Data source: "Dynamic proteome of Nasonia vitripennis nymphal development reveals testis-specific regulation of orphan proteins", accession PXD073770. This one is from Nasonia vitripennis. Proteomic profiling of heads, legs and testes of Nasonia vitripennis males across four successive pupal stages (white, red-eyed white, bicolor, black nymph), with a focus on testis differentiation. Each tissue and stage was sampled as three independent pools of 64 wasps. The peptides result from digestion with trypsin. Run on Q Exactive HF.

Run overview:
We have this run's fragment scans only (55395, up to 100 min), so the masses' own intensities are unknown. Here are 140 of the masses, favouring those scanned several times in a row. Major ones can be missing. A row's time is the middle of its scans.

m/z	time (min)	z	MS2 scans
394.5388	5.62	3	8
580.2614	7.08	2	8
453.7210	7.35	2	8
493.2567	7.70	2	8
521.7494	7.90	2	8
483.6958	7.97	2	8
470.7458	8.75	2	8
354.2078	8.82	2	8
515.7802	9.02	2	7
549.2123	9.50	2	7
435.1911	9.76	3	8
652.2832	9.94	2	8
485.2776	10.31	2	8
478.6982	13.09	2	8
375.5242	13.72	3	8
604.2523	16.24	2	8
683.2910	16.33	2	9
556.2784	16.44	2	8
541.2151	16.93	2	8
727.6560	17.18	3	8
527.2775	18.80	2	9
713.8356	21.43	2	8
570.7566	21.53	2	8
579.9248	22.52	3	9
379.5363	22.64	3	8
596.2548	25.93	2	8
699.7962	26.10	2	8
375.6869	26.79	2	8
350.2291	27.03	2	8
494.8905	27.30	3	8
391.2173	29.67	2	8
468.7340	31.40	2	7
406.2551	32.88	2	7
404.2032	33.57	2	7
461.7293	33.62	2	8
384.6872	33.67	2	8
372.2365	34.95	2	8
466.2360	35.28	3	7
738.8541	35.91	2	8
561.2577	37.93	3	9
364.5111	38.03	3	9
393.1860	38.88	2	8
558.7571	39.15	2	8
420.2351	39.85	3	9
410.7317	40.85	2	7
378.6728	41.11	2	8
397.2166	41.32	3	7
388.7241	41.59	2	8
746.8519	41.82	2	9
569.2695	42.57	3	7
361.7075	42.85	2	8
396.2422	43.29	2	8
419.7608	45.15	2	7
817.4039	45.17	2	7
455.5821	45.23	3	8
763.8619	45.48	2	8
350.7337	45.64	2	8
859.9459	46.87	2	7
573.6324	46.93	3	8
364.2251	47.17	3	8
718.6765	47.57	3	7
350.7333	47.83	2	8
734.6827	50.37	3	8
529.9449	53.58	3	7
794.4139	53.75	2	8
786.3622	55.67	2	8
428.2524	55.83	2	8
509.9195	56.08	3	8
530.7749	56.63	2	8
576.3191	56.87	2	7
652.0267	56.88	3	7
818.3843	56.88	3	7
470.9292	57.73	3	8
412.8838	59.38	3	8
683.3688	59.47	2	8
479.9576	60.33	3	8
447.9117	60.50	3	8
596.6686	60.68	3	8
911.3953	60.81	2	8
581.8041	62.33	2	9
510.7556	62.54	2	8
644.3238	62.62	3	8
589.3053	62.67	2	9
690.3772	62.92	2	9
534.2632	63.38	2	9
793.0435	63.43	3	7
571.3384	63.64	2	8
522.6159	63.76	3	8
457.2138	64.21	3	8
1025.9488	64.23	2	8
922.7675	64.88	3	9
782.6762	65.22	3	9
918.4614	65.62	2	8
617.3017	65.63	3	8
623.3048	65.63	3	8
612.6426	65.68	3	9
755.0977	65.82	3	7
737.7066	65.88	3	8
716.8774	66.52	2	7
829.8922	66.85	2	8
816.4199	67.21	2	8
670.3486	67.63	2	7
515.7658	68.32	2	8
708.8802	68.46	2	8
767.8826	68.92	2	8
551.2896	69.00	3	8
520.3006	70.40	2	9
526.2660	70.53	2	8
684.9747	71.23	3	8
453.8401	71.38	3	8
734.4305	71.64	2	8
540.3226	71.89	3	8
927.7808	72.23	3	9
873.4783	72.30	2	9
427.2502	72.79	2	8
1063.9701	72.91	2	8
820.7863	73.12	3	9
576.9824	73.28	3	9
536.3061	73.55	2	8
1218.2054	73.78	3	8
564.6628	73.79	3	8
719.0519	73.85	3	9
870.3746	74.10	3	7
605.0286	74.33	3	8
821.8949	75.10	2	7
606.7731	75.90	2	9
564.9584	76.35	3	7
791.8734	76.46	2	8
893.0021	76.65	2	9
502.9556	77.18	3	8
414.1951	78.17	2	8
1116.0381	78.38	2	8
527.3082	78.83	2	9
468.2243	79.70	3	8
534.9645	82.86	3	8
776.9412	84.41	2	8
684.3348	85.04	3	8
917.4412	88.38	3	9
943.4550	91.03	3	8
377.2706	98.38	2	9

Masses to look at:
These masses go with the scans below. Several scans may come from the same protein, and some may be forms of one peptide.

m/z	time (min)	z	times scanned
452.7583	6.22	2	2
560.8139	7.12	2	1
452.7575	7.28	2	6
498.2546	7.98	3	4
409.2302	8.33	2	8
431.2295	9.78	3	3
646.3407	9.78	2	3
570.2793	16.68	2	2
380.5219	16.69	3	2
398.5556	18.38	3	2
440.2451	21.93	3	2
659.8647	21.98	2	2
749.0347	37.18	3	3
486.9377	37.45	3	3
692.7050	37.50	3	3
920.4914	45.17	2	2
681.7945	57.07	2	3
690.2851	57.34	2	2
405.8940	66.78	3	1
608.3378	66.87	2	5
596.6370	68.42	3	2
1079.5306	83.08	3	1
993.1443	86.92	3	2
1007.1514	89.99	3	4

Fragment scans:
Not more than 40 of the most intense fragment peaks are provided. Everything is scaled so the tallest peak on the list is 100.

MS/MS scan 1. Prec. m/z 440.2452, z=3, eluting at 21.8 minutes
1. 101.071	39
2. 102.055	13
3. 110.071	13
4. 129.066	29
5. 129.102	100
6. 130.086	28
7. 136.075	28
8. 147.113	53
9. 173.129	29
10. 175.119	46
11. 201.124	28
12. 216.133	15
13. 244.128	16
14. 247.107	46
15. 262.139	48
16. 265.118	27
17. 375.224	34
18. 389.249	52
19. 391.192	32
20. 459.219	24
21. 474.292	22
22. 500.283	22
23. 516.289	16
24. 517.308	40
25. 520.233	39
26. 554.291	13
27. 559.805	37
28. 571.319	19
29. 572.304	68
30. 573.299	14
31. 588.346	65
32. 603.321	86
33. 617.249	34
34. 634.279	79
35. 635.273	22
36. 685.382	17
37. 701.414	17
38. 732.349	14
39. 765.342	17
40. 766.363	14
Fragment annotation:
imm Q	101.07
y1-H2O+	129.10
y1-NH3+	130.09
y1+	147.11
a2+	173.13
b2+	201.12
y2-H2O+	244.13
y2+	262.14
y3+	375.22
int(SDKQ)	459.22
y4+	474.29
y9++	516.29
y10++	559.81
y11++	603.32
y6+	701.41
Peptide candidates: {"ISSSDKQVVLDK": "high"}
Protein: Heat shock 70 kDa protein cognate 4 (100114493, A0A7M6UWG2)

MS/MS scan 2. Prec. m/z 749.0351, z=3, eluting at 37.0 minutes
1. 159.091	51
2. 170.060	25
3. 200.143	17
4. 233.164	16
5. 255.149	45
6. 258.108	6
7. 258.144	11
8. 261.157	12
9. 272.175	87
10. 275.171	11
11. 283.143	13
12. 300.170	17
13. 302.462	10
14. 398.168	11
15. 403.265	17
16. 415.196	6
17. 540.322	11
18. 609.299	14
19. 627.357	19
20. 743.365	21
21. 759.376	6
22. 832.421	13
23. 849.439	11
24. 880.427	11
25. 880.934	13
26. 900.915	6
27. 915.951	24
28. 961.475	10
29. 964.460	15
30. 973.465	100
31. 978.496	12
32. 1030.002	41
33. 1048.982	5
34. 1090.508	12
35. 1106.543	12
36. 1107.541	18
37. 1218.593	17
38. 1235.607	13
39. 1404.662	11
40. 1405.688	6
Fragment annotation:
imm W	159.09
y2-NH3+	258.14
a2+	272.18
y2+	275.17
b2+	300.17
y3+	403.27
b3+	415.20
y4+	540.32
p-NH3+++	743.37
y12++	759.38
y6+	832.42
y14++	880.43
y14++ M+1	880.93
y15++	915.95
y7+	961.48
y16-H2O++	964.46
y16++	973.47
y17++	1030.00
y8+	1090.51
y9+	1218.59
y11+	1404.66
Peptide candidates: {"WLDANQLADKEEYEHKQK": "high"}
Protein: Heat shock 70 kDa protein cognate 4 (100114493, A0A7M6UWG2)

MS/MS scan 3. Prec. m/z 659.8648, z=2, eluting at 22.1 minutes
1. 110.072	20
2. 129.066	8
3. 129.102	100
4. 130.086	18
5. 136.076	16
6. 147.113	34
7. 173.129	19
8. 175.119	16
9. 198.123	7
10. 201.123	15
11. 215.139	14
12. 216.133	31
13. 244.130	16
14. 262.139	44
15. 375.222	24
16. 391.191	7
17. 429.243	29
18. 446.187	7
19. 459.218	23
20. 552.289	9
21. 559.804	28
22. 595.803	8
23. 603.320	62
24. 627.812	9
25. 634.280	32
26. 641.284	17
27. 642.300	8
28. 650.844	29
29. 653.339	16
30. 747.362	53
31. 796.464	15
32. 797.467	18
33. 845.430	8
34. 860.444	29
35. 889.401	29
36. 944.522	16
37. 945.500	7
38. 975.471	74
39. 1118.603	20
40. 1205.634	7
The same neutral mass as scan 1, in a different charge state and at about the same time. Shared peaks include scan 1's b2+, y1+, y2+, y3+, y10++ and y11++.
Fragment annotation:
y1-H2O+	129.10
y1-NH3+	130.09
y1+	147.11
a2+	173.13
b2+	201.12
y2-H2O+	244.13
y2+	262.14
y3+	375.22
int(SDKQ)	459.22
y10++	559.80
y11++	603.32
b8+	845.43
y10+	1118.60
y11+	1205.63
Peptide candidates: {"ISSSDKQVVLDK": "high"}
Protein: Heat shock 70 kDa protein cognate 4 (100114493, A0A7M6UWG2)

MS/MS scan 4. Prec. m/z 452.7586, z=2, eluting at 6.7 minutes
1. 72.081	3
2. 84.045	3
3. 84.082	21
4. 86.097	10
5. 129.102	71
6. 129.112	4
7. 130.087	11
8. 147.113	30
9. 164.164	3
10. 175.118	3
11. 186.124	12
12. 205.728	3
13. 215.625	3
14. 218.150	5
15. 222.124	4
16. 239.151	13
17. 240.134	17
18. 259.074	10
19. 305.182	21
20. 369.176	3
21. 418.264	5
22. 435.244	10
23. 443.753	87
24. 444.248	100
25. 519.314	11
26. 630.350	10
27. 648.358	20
Fragment annotation:
imm E-H2O	84.05
imm K-NH3	84.08
imm L/I	86.10
y1-H2O+	129.10
y1-NH3+	130.09
y1+	147.11
y2+	218.15
b2-H2O+	239.15
b2-NH3+	240.13
y3+	305.18
b3-NH3+	369.18
y4+	418.26
p-H2O++	443.75
p-NH3++	444.25
y5+	519.31
y6-H2O+	630.35
y6+	648.36
Peptide candidates: {"QKETISAK": "high"}
Protein: Heat shock 70 kDa protein cognate 4 (100114493, A0A7M6UWG2)

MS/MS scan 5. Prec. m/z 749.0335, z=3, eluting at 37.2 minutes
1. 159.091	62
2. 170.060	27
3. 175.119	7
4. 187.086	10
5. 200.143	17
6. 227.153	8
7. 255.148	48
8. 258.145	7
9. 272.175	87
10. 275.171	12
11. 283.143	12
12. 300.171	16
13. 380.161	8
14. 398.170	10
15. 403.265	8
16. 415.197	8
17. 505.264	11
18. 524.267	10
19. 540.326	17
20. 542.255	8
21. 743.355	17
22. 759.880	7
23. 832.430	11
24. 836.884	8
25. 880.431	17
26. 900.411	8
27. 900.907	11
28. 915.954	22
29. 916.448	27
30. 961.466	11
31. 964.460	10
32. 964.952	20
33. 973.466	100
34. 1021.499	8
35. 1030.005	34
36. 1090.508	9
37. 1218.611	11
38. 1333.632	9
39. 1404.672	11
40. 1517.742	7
Same precursor as scan 2 and at about the same time. The peaks in common include scan 2's y7+, y8+, y9+, y11+, y14++, y15++, y16++ and y17++.
Fragment annotation:
imm W	159.09
y2-NH3+	258.15
a2+	272.18
y2+	275.17
b2+	300.17
y3+	403.27
b3+	415.20
y4+	540.33
p-NH3+++	743.36
y6+	832.43
y14++	880.43
y15++	915.95
y15++ M+1	916.45
y7+	961.47
y16-H2O++	964.46
y16-NH3++	964.95
y16++	973.47
y17-NH3++	1021.50
y17++	1030.01
y8+	1090.51
y9+	1218.61
y10+	1333.63
y11+	1404.67
y12+	1517.74
Peptide candidates: {"WLDANQLADKEEYEHKQK": "high"}
Protein: Heat shock 70 kDa protein cognate 4 (100114493, A0A7M6UWG2)

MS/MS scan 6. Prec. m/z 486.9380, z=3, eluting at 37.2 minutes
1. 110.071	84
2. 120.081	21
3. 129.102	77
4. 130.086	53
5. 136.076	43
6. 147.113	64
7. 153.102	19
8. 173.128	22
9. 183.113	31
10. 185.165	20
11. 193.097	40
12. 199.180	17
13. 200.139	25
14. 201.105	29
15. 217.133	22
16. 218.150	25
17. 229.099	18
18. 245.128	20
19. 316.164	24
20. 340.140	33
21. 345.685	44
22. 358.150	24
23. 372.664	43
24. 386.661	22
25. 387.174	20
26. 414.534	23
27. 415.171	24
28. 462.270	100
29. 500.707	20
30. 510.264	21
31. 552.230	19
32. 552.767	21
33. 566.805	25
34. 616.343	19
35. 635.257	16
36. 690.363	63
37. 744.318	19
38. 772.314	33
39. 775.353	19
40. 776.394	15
Fragment annotation:
y1-H2O+	129.10
y1-NH3+	130.09
y1+	147.11
a2+	200.14
y8++	510.26
y9++	566.81
y10++	616.34
y6+	776.39
Peptide candidates: {"QVVLDKC(+57.02)NEIIK": "fairly high"}
Protein: Heat shock 70 kDa protein cognate 4 (100114493, A0A7M6UWG2)

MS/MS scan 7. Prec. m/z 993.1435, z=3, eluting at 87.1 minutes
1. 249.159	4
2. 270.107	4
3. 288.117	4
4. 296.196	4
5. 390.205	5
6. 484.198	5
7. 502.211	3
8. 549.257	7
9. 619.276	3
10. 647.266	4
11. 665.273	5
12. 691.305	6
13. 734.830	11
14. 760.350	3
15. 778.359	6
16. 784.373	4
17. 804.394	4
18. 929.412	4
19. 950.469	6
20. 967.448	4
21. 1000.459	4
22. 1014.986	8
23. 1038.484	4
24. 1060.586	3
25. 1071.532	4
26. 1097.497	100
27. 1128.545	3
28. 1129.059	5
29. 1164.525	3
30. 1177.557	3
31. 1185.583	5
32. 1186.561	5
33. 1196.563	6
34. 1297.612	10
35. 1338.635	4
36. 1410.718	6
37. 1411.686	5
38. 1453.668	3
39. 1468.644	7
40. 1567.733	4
Fragment annotation:
y3+	390.21
b5-H2O+	484.20
b5+	502.21
y9++	549.26
y5+	619.28
b6-H2O+	647.27
b6+	665.27
b7-H2O+	760.35
b7+	778.36
y7+	929.41
y8+	1000.46
y9+	1097.50
b11-H2O+	1164.53
y10+	1196.56
y11+	1297.61
y24++	1338.64
y12+	1410.72
b14+	1468.64
b15+	1567.73
Peptide candidates: {"ETAEAYLGM(+15.99)TVTNAVITVPAYFNDSQR": "high"}
Protein: Heat shock 70 kDa protein cognate 4 (100114493, A0A7M6UWG2)

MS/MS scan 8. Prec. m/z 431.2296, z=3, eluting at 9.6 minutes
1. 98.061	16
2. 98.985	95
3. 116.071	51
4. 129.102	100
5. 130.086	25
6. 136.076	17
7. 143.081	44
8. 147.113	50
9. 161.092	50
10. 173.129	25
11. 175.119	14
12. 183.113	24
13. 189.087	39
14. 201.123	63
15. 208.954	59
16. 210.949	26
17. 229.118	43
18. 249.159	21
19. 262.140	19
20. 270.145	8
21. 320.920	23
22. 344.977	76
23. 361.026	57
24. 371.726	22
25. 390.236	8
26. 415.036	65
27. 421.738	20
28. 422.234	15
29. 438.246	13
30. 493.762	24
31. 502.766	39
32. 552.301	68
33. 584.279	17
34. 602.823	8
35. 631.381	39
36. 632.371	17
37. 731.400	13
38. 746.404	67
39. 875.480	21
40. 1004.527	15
Fragment annotation:
y1-H2O+	129.10
y1-NH3+	130.09
y1+	147.11
a2+	161.09
b2+	189.09
y2+	262.14
b3-H2O+	270.15
y6-H2O++	371.73
y3+	390.24
y7++	438.25
y8-H2O++	493.76
y8++	502.77
y9++	552.30
y10++	602.82
y7+	875.48
y8+	1004.53
Peptide candidates: {"STVEDEKIKDK": "low", "STVEDEKLKDK": "low"}
The sequence fits with Ile and with Leu.
Protein: Heat shock 70 kDa protein cognate 4 (100114493, A0A7M6UWG2)

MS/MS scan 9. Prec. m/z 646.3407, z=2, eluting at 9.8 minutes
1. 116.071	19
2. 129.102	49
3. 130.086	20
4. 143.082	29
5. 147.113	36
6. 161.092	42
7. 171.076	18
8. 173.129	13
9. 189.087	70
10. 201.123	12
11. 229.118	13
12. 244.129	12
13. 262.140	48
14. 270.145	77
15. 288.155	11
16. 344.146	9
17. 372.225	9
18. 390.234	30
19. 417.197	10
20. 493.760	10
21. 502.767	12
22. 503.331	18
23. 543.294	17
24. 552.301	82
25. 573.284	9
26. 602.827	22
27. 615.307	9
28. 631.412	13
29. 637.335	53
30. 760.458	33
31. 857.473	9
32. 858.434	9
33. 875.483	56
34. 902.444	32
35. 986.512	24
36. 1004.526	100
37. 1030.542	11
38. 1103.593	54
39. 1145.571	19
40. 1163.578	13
Fragment annotation:
y1-H2O+	129.10
y1-NH3+	130.09
y1+	147.11
a2+	161.09
b2-H2O+	171.08
int(TV-CO)	173.13
b2+	189.09
int(TV)	201.12
int(VE)	229.12
y2-H2O+	244.13
y2+	262.14
b3-H2O+	270.15
b3+	288.16
int(VED)	344.15
y3-H2O+	372.23
y3+	390.23
b4+	417.20
y8-H2O++	493.76
y8++	502.77
y9-H2O++	543.29
y9++	552.30
b10++	573.28
y10++	602.83
y5+	631.41
p-H2O++	637.34
y6+	760.46
y7-H2O+	857.47
y7+	875.48
b8+	902.44
y8-H2O+	986.51
y8+	1004.53
b9+	1030.54
y9+	1103.59
b10+	1145.57
Peptide candidates: {"STVEDEKIKDK": "low", "STVEDEKLKDK": "low"}
The sequence fits with Ile and with Leu.
Protein: Heat shock 70 kDa protein cognate 4 (100114493, A0A7M6UWG2)

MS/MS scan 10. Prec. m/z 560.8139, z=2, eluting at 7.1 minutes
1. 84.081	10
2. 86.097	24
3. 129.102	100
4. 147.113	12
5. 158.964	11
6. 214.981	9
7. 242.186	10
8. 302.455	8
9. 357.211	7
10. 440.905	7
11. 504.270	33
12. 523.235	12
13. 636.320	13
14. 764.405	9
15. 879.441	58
Fragment annotation:
imm K-NH3	84.08
imm L/I	86.10
y1-H2O+	129.10
y1+	147.11
b2+	242.19
b3+	357.21
y9++	504.27
y5+	523.24
y6+	636.32
y7+	764.41
y8+	879.44
Peptide candidates: {"IKDKISSSDK": "high"}
Protein: Heat shock 70 kDa protein cognate 4 (100114493, A0A7M6UWG2)

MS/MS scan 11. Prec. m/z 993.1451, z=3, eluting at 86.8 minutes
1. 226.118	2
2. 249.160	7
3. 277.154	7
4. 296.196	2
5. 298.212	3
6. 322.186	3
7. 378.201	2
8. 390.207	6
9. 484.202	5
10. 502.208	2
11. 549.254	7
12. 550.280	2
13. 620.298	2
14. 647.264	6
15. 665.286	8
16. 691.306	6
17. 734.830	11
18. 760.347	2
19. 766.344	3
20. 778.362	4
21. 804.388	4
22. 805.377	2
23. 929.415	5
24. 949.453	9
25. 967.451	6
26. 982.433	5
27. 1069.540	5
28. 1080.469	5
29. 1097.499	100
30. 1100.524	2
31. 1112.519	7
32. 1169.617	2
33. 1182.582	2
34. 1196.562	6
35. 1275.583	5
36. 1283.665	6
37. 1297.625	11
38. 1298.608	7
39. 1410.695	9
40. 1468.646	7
Same precursor as scan 7 and at about the same time. Recurring here: that scan's b14+, y3+, y7+, y9+, y9++, y10+, y11+ and y12+.
Fragment annotation:
int(YL-CO)	249.16
int(YL)	277.15
y3+	390.21
b5-H2O+	484.20
b5+	502.21
y9++	549.25
b6-H2O+	647.26
b6+	665.29
b7-H2O+	760.35
y6+	766.34
b7+	778.36
y7+	929.42
b9+	982.43
y9-NH3+	1080.47
y9+	1097.50
y20++	1100.52
y10+	1196.56
y11+	1297.63
y12+	1410.70
b14+	1468.65
Peptide candidates: {"ETAEAYLGM(+15.99)TVTNAVITVPAYFNDSQR": "fairly high"}
Protein: Heat shock 70 kDa protein cognate 4 (100114493, A0A7M6UWG2)

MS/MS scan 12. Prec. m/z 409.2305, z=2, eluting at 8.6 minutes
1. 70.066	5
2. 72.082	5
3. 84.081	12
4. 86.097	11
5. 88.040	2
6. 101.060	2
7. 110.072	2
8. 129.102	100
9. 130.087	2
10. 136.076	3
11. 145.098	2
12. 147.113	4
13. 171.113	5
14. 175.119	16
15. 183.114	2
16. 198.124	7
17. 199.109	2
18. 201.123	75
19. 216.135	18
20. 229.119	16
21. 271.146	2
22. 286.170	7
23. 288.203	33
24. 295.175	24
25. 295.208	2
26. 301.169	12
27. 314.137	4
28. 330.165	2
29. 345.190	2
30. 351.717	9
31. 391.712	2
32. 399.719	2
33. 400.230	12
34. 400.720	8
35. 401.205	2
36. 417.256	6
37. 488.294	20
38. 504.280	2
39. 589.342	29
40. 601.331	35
Fragment annotation:
imm K-NH3	84.08
imm L/I	86.10
a1+	88.04
y1+	175.12
a2+	201.12
b2+	229.12
y5-H2O++	286.17
y5++	295.18
b3+	330.17
y6++	351.72
p-H2O++	400.23
p-NH3++	400.72
b4+	401.21
y3+	417.26
y4+	488.29
y5+	589.34
Peptide candidates: {"DLTANKR": "high"}
Protein: Heat shock 70 kDa protein cognate 4 (100114493, A0A7M6UWG2)

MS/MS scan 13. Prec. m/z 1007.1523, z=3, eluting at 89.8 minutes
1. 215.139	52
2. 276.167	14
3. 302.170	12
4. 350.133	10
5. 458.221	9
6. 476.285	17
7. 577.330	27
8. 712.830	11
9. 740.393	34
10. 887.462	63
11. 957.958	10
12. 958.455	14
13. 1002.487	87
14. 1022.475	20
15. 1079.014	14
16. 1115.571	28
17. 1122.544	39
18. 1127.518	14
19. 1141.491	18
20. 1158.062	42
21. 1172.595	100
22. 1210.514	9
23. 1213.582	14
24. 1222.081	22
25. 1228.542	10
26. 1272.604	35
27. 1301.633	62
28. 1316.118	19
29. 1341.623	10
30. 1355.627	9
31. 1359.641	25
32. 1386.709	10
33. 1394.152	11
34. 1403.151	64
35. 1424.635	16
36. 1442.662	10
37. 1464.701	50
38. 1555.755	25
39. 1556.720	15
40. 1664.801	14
Fragment annotation:
b2+	215.14
y2+	276.17
b3+	302.17
int(YEG)	350.13
b5-H2O+	458.22
y4+	476.29
y5+	577.33
y6+	740.39
y7+	887.46
y16++	957.96
y16++ M+1	958.46
y8+	1002.49
y17++	1022.48
y18++	1079.01
y9+	1115.57
y19++	1122.54
y20++	1158.06
y10+	1172.60
y21-NH3++	1213.58
y21++	1222.08
y22++	1272.60
y11+	1301.63
y23++	1316.12
b13+	1355.63
y24++	1359.64
y25-H2O++	1394.15
y25++	1403.15
b14-H2O+	1424.64
b14+	1442.66
y12+	1464.70
b15+	1555.76
y14+	1664.80
Peptide candidates: {"TLSSSTQASIEIDSLYEGIDFYTSITR, carrying a sodium ion in place of a proton (+21.982 Da) at an undetermined site": "fairly high"}
Protein: Heat shock 70 kDa protein cognate 4 (100114493, A0A7M6UWG2)

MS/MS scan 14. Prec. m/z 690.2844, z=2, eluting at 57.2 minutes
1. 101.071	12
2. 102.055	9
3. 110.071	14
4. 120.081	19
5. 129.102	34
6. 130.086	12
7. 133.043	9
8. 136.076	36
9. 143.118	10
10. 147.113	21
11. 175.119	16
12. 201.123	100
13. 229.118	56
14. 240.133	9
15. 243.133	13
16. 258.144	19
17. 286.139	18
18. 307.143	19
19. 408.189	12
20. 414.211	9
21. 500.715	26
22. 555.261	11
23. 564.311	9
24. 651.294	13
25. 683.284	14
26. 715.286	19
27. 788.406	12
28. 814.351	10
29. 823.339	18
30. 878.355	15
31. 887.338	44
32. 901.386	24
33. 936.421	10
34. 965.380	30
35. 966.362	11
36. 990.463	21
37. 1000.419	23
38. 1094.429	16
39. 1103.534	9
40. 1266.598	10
Fragment annotation:
imm E	102.06
imm F	120.08
y1-H2O+	129.10
y1-NH3+	130.09
imm C(cam)	133.04
imm Y	136.08
y1+	147.11
a3+	258.14
b3+	286.14
y3+	408.19
y4+	555.26
y5-CH4SO+	651.29
y5+	715.29
y6-CH4SO+	814.35
y6+	878.36
y7-CH4SO+	901.39
y7+	965.38
y8+	1094.43
Peptide candidates: {"N(+0.98)GLESYC(+57.02)FNM(+15.99)K": "high"}
Protein: Heat shock 70 kDa protein cognate 4 (100114493, A0A7M6UWG2)

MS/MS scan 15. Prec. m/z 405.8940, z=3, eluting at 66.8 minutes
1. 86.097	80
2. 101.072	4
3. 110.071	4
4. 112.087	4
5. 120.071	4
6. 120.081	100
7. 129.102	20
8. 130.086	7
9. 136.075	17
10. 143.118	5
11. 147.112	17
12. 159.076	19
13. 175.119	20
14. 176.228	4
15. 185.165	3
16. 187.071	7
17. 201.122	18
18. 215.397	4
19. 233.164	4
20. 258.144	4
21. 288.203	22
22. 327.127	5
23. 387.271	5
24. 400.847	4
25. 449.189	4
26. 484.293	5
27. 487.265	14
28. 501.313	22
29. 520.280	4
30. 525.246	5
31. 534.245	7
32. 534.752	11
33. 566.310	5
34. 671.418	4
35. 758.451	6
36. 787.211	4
Fragment annotation:
imm L/I	86.10
imm R-NH3	112.09
a2+	159.08
y1+	175.12
b2+	187.07
int(IS)	201.12
int(ISG)	258.14
y2+	288.20
b4-H2O+	327.13
y3+	387.27
y4-NH3+	484.29
y4+	501.31
y6+	671.42
y7+	758.45
Peptide candidates: {"DAGTISGLNVLR": "high"}
Protein: Heat shock 70 kDa protein cognate 4 (100114493, A0A7M6UWG2)

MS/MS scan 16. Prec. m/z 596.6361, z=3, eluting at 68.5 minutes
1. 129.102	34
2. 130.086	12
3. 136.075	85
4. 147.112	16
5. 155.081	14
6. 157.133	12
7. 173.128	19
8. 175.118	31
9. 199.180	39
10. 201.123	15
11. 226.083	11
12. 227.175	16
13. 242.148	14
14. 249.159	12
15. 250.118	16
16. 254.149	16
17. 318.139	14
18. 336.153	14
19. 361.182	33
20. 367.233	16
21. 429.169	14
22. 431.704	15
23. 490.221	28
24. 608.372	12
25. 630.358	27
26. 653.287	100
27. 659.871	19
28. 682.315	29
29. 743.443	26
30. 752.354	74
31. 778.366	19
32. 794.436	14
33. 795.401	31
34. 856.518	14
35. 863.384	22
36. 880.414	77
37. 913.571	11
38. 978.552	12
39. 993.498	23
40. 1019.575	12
Fragment annotation:
imm Y	136.08
int(PG)	155.08
y1+	175.12
int(LI-CO)	199.18
int(LI)	227.18
int(IQ)	242.15
int(PGV)	254.15
y5-H2O++	318.14
y3+	361.18
int(PGVL)	367.23
b4+	429.17
y7-H2O++	431.70
y4+	490.22
int(PGVLIQ)	608.37
y5+	653.29
b7+	682.32
y6+	752.35
b8-NH3+	778.37
b8+	795.40
y7-NH3+	863.38
y7+	880.41
y8+	993.50
Peptide candidates: {"ADNQPGVLIQVYEGER": "high"}
Protein: Heat shock 70 kDa protein cognate 4 (100114493, A0A7M6UWG2)

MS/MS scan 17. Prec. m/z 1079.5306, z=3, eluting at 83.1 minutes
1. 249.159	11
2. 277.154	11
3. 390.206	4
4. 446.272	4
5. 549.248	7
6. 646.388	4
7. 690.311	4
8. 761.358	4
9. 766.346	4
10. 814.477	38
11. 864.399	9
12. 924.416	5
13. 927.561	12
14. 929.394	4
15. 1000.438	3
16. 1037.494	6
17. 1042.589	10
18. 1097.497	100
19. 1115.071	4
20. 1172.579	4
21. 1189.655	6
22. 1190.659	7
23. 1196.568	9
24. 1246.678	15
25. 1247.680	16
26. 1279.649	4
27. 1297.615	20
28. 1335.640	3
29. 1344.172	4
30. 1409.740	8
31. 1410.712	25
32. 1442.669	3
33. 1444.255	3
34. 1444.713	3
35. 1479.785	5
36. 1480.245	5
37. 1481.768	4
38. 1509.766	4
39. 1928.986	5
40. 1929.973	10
Compared with scan 11, the neutral mass is about 259.16 Da heavier. Shared peaks include that scan's y3+, y6+, y9+, y9++, y10+, y11+ and y12+.
Fragment annotation:
y3+	390.21
y9++	549.25
b6+	690.31
y6+	766.35
b16++	864.40
b8+	924.42
y8+	1000.44
b9+	1037.49
y9+	1097.50
y10+	1196.57
y11+	1297.62
y12+	1410.71
y13+	1509.77
Peptide candidates: {"MKETAEAYLGM(+15.99)TVTNAVITVPAYFNDSQR": "fairly high"}
Protein: Heat shock 70 kDa protein cognate 4 (100114493, A0A7M6UWG2)
Probably co-isolated: YLASLETLDNGKPYSTAYGFDLPASIGTLR (3+), giving b2+ 277.15, y4+ 446.27, y6+ 646.39, y8+ 814.48, y9+ 927.56, y10+ 1042.59, y11+ 1189.66, y12+ 1246.68, y13+ 1409.74

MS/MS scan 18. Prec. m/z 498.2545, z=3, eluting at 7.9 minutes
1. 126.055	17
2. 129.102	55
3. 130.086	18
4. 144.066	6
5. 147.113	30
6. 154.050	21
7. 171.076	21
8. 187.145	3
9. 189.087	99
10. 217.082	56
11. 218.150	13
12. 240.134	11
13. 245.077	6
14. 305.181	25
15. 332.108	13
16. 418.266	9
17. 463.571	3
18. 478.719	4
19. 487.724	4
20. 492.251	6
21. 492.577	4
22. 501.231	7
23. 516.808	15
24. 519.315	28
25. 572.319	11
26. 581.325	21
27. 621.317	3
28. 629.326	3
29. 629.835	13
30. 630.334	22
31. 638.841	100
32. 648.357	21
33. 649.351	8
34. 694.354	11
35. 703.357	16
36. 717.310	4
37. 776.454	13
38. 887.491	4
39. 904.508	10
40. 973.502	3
Relative to scan 4, this peptide measures about 588.24 Da heavier. Recurring here: scan 4's y1+, y2+, y3+, y4+, y5+ and y6+.
Fragment annotation:
y1-H2O+	129.10
y1-NH3+	130.09
y1+	147.11
a2+	189.09
b2+	217.08
y2+	218.15
int(ED)	245.08
y3+	305.18
b3+	332.11
y4+	418.27
b8-H2O++	478.72
b8++	487.72
p-H2O+++	492.25
p-NH3+++	492.58
int(DEKQ)	501.23
y9++	516.81
y5+	519.32
y10-H2O++	572.32
y10++	581.33
y11-H2O++	629.84
y11++	638.84
y6+	648.36
y12-H2O++	694.35
y12++	703.36
b6+	717.31
y7+	776.45
y8-NH3+	887.49
y8+	904.51
Peptide candidates: {"SEDEKQKETISAK": "high"}
Protein: Heat shock 70 kDa protein cognate 4 (100114493, A0A7M6UWG2)

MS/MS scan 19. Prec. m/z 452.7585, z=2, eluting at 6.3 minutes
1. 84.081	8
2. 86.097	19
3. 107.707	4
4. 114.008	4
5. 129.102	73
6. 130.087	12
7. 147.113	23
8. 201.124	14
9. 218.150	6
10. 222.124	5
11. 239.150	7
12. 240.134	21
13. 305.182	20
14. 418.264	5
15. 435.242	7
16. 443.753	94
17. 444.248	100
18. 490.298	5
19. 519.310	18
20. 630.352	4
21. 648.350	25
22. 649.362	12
Same precursor as scan 4 and at about the same time. The peaks in common include scan 4's y1+, y2+, y3+, y4+, y5+ and y6+.
Fragment annotation:
imm K-NH3	84.08
imm L/I	86.10
y1-H2O+	129.10
y1-NH3+	130.09
y1+	147.11
y2-NH3+	201.12
y2+	218.15
b2-H2O+	239.15
b2-NH3+	240.13
y3+	305.18
y4+	418.26
p-H2O++	443.75
p-NH3++	444.25
y5+	519.31
y6-H2O+	630.35
y6+	648.35
Peptide candidates: {"QKETISAK": "high"}
Protein: Heat shock 70 kDa protein cognate 4 (100114493, A0A7M6UWG2)

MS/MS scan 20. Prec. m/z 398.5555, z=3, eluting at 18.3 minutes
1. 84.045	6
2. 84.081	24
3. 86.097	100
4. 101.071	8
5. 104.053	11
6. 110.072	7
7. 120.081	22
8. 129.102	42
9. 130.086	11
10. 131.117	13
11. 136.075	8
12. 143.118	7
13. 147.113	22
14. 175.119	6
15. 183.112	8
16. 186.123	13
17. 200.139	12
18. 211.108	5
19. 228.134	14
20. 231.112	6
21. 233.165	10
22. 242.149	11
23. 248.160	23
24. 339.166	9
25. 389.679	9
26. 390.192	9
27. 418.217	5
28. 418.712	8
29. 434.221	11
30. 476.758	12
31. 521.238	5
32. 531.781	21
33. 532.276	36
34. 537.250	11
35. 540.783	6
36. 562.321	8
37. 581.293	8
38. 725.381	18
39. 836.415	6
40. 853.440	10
Fragment annotation:
imm E-H2O	84.05
imm K-NH3	84.08
imm L/I	86.10
imm Q	101.07
y1-H2O+	129.10
y1-NH3+	130.09
imm Y	136.08
y1+	147.11
int(KG)	186.12
int(QV-CO)	200.14
int(QV)	228.13
b2+	242.15
y2+	248.16
y7-H2O++	418.22
y7-NH3++	418.71
y4+	434.22
y8++	476.76
y9-H2O++	531.78
y9-NH3++	532.28
y9++	540.78
y5+	562.32
y6+	725.38
y7-NH3+	836.42
y7+	853.44
Peptide candidates: {"IQVQYKGETK": "high"}
Protein: Heat shock 70 kDa protein cognate 4 (100114493, A0A7M6UWG2)

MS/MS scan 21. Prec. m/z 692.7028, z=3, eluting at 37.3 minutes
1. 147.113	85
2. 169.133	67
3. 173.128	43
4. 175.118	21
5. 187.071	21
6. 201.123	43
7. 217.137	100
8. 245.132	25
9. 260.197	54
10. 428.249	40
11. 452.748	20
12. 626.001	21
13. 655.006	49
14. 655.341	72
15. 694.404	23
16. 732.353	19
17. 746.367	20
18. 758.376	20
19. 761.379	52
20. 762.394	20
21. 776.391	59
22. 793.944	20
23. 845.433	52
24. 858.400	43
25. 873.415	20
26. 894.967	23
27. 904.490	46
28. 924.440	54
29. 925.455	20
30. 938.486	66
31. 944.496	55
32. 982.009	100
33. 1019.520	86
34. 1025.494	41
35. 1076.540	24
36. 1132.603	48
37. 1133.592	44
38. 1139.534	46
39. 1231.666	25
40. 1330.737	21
Relative to scan 3, the neutral mass is about 757.37 Da heavier. Recurring here: scan 3's b2+, b8+ and y1+. Shifted by that mass, divided by the ion's charge: that scan's y2+ to 1019.52 (y8+ here), y3+ to 1132.60 (y9+ here), y10++ to 938.49 (y16++ here), y11++ to 982.01 (y17++ here).
Fragment annotation:
y1+	147.11
a2+	173.13
b2+	201.12
y2+	260.20
y7++	452.75
y16+++	626.00
y17+++	655.01
y17+++ M+1	655.34
b7+	746.37
y6-H2O+	758.38
y6+	776.39
y13++	793.94
b8+	845.43
y15++	894.97
y7+	904.49
y16++	938.49
b9+	944.50
y17++	982.01
y8+	1019.52
y9+	1132.60
y10+	1231.67
y11+	1330.74
Peptide candidates: {"ISSSDKQVVLDKC(+57.02)NEIIK": "high"}
Protein: Heat shock 70 kDa protein cognate 4 (100114493, A0A7M6UWG2)

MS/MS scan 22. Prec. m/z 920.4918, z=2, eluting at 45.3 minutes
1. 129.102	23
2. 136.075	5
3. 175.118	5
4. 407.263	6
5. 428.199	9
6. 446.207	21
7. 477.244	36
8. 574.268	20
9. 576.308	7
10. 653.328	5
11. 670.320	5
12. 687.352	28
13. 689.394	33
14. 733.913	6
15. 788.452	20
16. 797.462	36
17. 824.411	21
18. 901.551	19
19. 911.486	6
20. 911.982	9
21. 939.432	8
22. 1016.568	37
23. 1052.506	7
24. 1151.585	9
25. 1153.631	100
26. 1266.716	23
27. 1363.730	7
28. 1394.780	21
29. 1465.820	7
Fragment annotation:
y1+	175.12
b4-H2O+	428.20
b4+	446.21
y5+	477.24
b5+	574.27
y6+	576.31
b6-NH3+	670.32
b6+	687.35
y7+	689.39
y8+	788.45
y15++	797.46
b7+	824.41
y9+	901.55
p-H2O++	911.49
p-NH3++	911.98
b8+	939.43
y10+	1016.57
b9+	1052.51
b10+	1151.59
y11+	1153.63
y12+	1266.72
b12+	1363.73
y13+	1394.78
y14+	1465.82
Peptide candidates: {"MDKAQIHDIVLVGGSTR": "high"}
Protein: Heat shock 70 kDa protein cognate 4 (100114493, A0A7M6UWG2)

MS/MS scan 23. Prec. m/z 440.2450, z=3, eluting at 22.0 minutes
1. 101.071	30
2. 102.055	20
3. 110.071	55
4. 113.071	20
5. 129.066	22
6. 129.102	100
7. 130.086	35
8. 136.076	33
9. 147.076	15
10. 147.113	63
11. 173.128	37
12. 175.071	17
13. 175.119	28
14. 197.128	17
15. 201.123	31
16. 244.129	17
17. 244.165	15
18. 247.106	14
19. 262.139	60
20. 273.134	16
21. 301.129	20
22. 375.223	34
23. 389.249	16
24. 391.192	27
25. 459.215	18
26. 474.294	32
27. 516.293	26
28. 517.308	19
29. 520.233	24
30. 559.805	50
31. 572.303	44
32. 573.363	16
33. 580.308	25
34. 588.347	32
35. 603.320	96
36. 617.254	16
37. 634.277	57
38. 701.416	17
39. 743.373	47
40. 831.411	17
Same precursor as scan 1 and at about the same time. Recurring here: that scan's y1+, y2+, y3+, y4+, y6+, y9++, y10++ and y11++.
Fragment annotation:
imm Q	101.07
y1-H2O+	129.10
y1-NH3+	130.09
int(SS-CO)	147.08
y1+	147.11
a2+	173.13
int(SS)	175.07
b2+	201.12
y2-H2O+	244.13
y2+	262.14
y3+	375.22
y4+	474.29
y9++	516.29
y10++	559.81
y5+	573.36
y11++	603.32
y6+	701.42
Peptide candidates: {"ISSSDKQVVLDK": "high"}
Protein: Heat shock 70 kDa protein cognate 4 (100114493, A0A7M6UWG2)

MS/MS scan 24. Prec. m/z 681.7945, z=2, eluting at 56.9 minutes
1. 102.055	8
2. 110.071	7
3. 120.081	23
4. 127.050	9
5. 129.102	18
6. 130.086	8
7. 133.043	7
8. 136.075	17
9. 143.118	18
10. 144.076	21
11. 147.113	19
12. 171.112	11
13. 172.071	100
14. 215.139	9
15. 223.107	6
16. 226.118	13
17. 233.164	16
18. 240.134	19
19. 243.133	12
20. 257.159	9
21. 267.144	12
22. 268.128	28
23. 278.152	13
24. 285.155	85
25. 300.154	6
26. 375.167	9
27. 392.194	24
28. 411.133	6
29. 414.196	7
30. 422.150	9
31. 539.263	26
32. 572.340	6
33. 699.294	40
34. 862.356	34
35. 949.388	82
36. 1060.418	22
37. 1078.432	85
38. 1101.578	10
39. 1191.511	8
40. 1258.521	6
Fragment annotation:
imm E	102.06
imm F	120.08
y1-H2O+	129.10
y1-NH3+	130.09
imm C(cam)	133.04
imm Y	136.08
int(GL-CO)	143.12
a2+	144.08
y1+	147.11
int(GL)	171.11
b2+	172.07
int(LE-CO)	215.14
int(LE)	243.13
a3+	257.16
b3-H2O+	267.14
b3-NH3+	268.13
y2+	278.15
b3+	285.16
int(GLE)	300.15
y3-NH3+	375.17
y3+	392.19
int(SYC(+57.02))	411.13
b4+	414.20
int(C(+57.02)FN)	422.15
y4+	539.26
y5+	699.29
y6+	862.36
y7+	949.39
y8-H2O+	1060.42
y8+	1078.43
y9+	1191.51
Peptide candidates: {"NGLESYC(+57.02)FNMK": "high"}
Protein: Heat shock 70 kDa protein cognate 4 (100114493, A0A7M6UWG2)

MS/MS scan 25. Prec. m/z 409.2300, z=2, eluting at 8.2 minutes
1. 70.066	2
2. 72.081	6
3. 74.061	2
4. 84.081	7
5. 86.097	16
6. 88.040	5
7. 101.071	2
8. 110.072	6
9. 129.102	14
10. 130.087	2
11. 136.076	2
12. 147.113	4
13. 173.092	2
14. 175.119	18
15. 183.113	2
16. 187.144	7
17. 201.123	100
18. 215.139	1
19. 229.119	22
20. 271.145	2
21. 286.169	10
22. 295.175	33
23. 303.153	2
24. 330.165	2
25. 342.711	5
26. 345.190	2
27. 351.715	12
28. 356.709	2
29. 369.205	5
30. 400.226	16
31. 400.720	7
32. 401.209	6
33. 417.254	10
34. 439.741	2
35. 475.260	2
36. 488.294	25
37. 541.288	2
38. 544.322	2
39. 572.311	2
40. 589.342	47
Same precursor as scan 12 and at about the same time. The peaks in common include scan 12's b2+, b3+, y1+, y3+, y4+, y5+, y5++ and y6++.
Fragment annotation:
imm T	74.06
imm K-NH3	84.08
imm L/I	86.10
a1+	88.04
int(TA)	173.09
y1+	175.12
int(LT-CO)	187.14
a2+	201.12
int(LT)	215.14
b2+	229.12
y5-H2O++	286.17
y5++	295.18
b3+	330.17
y6-H2O++	342.71
y6++	351.72
p-H2O++	400.23
p-NH3++	400.72
y3+	417.25
y4+	488.29
y5-NH3+	572.31
y5+	589.34
Peptide candidates: {"DLTANKR": "high"}
Protein: Heat shock 70 kDa protein cognate 4 (100114493, A0A7M6UWG2)

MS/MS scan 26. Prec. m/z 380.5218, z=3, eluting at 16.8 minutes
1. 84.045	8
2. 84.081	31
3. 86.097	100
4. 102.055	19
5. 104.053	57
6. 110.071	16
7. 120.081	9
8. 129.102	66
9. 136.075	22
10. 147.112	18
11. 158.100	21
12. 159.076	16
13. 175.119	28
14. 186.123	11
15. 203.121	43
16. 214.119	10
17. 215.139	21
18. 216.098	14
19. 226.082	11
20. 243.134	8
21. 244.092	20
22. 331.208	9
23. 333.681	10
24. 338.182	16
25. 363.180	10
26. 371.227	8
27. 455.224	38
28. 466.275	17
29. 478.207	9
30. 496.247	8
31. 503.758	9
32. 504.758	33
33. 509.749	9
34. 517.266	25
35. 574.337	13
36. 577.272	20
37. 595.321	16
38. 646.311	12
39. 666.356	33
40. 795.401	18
Fragment annotation:
imm E-H2O	84.05
imm K-NH3	84.08
imm E	102.06
imm M	104.05
imm Y	136.08
y1+	175.12
a2+	203.12
y5++	333.68
y2+	338.18
y7++	455.22
y3+	466.28
y8-NH3++	496.25
y8++	504.76
y4+	595.32
y5+	666.36
y6+	795.40
Peptide candidates: {"MVNEAEKYR": "high"}
Protein: Heat shock 70 kDa protein cognate 4 (100114493, A0A7M6UWG2)

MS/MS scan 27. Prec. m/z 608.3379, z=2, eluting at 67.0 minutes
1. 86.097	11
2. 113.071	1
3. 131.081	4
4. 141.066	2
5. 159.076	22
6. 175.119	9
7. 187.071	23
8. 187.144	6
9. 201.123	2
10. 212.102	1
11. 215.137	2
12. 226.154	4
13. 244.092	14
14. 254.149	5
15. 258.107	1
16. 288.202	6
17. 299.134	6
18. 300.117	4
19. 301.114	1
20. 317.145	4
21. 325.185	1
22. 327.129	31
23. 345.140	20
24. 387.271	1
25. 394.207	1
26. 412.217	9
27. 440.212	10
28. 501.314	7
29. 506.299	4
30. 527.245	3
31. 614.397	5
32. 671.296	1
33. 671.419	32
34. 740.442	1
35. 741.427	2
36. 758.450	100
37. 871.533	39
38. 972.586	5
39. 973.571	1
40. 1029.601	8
The same neutral mass as scan 15, at another charge and at about the same time. The peaks in common include that scan's b2+, y1+, y2+, y3+, y4+, y6+ and y7+.
Fragment annotation:
imm L/I	86.10
a2+	159.08
y1+	175.12
b2+	187.07
int(TI-CO)	187.14
int(IS)	201.12
int(TI)	215.14
b3+	244.09
y2+	288.20
a4+	317.15
b4-H2O+	327.13
b4+	345.14
y3+	387.27
b5-H2O+	440.21
y4+	501.31
y10-H2O++	506.30
b6-H2O+	527.25
y5+	614.40
y6+	671.42
y7-H2O+	740.44
y7-NH3+	741.43
y7+	758.45
y8+	871.53
y9+	972.59
y10+	1029.60
Peptide candidates: {"DAGTISGLNVLR": "high"}
Protein: Heat shock 70 kDa protein cognate 4 (100114493, A0A7M6UWG2)

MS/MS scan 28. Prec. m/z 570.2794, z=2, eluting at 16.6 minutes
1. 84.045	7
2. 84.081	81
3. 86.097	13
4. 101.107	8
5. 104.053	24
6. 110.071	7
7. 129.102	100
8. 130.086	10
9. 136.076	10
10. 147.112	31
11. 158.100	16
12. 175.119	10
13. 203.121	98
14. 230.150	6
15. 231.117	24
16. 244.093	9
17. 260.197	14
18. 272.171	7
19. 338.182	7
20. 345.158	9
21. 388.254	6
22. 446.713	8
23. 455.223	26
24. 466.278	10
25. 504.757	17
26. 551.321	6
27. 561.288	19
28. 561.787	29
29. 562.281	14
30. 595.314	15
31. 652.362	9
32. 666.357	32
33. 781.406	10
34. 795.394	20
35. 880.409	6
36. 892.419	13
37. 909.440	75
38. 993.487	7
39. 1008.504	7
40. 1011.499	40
The same neutral mass as scan 26, at another charge and at about the same time. Recurring here: scan 26's y1+, y2+, y3+, y4+, y5+, y6+, y7++ and y8++.
Fragment annotation:
imm E-H2O	84.05
imm K-NH3	84.08
imm K	101.11
imm M	104.05
imm Y	136.08
y1+	175.12
a2+	203.12
b2+	231.12
int(NE)	244.09
y2+	338.18
b3+	345.16
y7-NH3++	446.71
y7++	455.22
y3+	466.28
y8++	504.76
y4+	595.31
y5+	666.36
y6+	795.39
y7-NH3+	892.42
y7+	909.44
y8+	1008.50
Peptide candidates: {"MVNEAEKYR": "high"}
Protein: Heat shock 70 kDa protein cognate 4 (100114493, A0A7M6UWG2)
Probably co-isolated: KTEETYQLK (2+), giving y1+ 147.11, b2+ 230.15, y2+ 260.20, y3+ 388.25, y4+ 551.32, y5+ 652.36, y6+ 781.41, b8+ 993.49, y8+ 1011.50

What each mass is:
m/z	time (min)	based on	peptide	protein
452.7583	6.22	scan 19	QKETISAK	Heat shock 70 kDa protein cognate 4 (A0A7M6UWG2)
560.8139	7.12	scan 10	IKDKISSSDK	Heat shock 70 kDa protein cognate 4 (A0A7M6UWG2)
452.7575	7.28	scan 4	QKETISAK	Heat shock 70 kDa protein cognate 4 (A0A7M6UWG2)
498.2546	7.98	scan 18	SEDEKQKETISAK	Heat shock 70 kDa protein cognate 4 (A0A7M6UWG2)
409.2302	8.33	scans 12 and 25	DLTANKR	Heat shock 70 kDa protein cognate 4 (A0A7M6UWG2)
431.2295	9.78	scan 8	STVEDEKIKDK (I or L uncertain)	Heat shock 70 kDa protein cognate 4 (A0A7M6UWG2)
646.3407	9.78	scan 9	STVEDEKIKDK (I or L uncertain)	Heat shock 70 kDa protein cognate 4 (A0A7M6UWG2)
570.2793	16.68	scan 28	MVNEAEKYR	Heat shock 70 kDa protein cognate 4 (A0A7M6UWG2)
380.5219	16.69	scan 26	MVNEAEKYR	Heat shock 70 kDa protein cognate 4 (A0A7M6UWG2)
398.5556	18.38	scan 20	IQVQYKGETK	Heat shock 70 kDa protein cognate 4 (A0A7M6UWG2)
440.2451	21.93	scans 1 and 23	ISSSDKQVVLDK	Heat shock 70 kDa protein cognate 4 (A0A7M6UWG2)
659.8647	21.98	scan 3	ISSSDKQVVLDK	Heat shock 70 kDa protein cognate 4 (A0A7M6UWG2)
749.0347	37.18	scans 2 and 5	WLDANQLADKEEYEHKQK	Heat shock 70 kDa protein cognate 4 (A0A7M6UWG2)
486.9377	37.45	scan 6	QVVLDKC(+57.02)NEIIK	Heat shock 70 kDa protein cognate 4 (A0A7M6UWG2)
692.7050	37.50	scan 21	ISSSDKQVVLDKC(+57.02)NEIIK	Heat shock 70 kDa protein cognate 4 (A0A7M6UWG2)
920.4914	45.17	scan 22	MDKAQIHDIVLVGGSTR	Heat shock 70 kDa protein cognate 4 (A0A7M6UWG2)
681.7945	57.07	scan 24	NGLESYC(+57.02)FNMK	Heat shock 70 kDa protein cognate 4 (A0A7M6UWG2)
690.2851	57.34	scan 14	N(+0.98)GLESYC(+57.02)FNM(+15.99)K	Heat shock 70 kDa protein cognate 4 (A0A7M6UWG2)
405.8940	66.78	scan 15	DAGTISGLNVLR	Heat shock 70 kDa protein cognate 4 (A0A7M6UWG2)
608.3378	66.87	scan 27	DAGTISGLNVLR	Heat shock 70 kDa protein cognate 4 (A0A7M6UWG2)
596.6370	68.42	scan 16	ADNQPGVLIQVYEGER	Heat shock 70 kDa protein cognate 4 (A0A7M6UWG2)
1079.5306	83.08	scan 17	MKETAEAYLGM(+15.99)TVTNAVITVPAYFNDSQR	Heat shock 70 kDa protein cognate 4 (A0A7M6UWG2)
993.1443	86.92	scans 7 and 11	ETAEAYLGM(+15.99)TVTNAVITVPAYFNDSQR	Heat shock 70 kDa protein cognate 4 (A0A7M6UWG2)
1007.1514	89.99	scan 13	TLSSSTQASIEIDSLYEGIDFYTSITR, carrying a sodium ion in place of a proton (+21.982 Da) at an undetermined site	Heat shock 70 kDa protein cognate 4 (A0A7M6UWG2)

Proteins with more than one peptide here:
- Scans 1, 2, 3, 4, 5, 6, 7, 8, 9, 10, 11, 12, 13, 14, 15, 16, 17, 18, 19, 20, 21, 22, 23, 24, 25, 26, 27 and 28: 18 peptides of Heat shock 70 kDa protein cognate 4 (100114493, A0A7M6UWG2). These scans cover residues 103-112, 127-155, 160-171, 252-258, 273-299, 326-342, 432-447 and 518-597 of its 655 residues.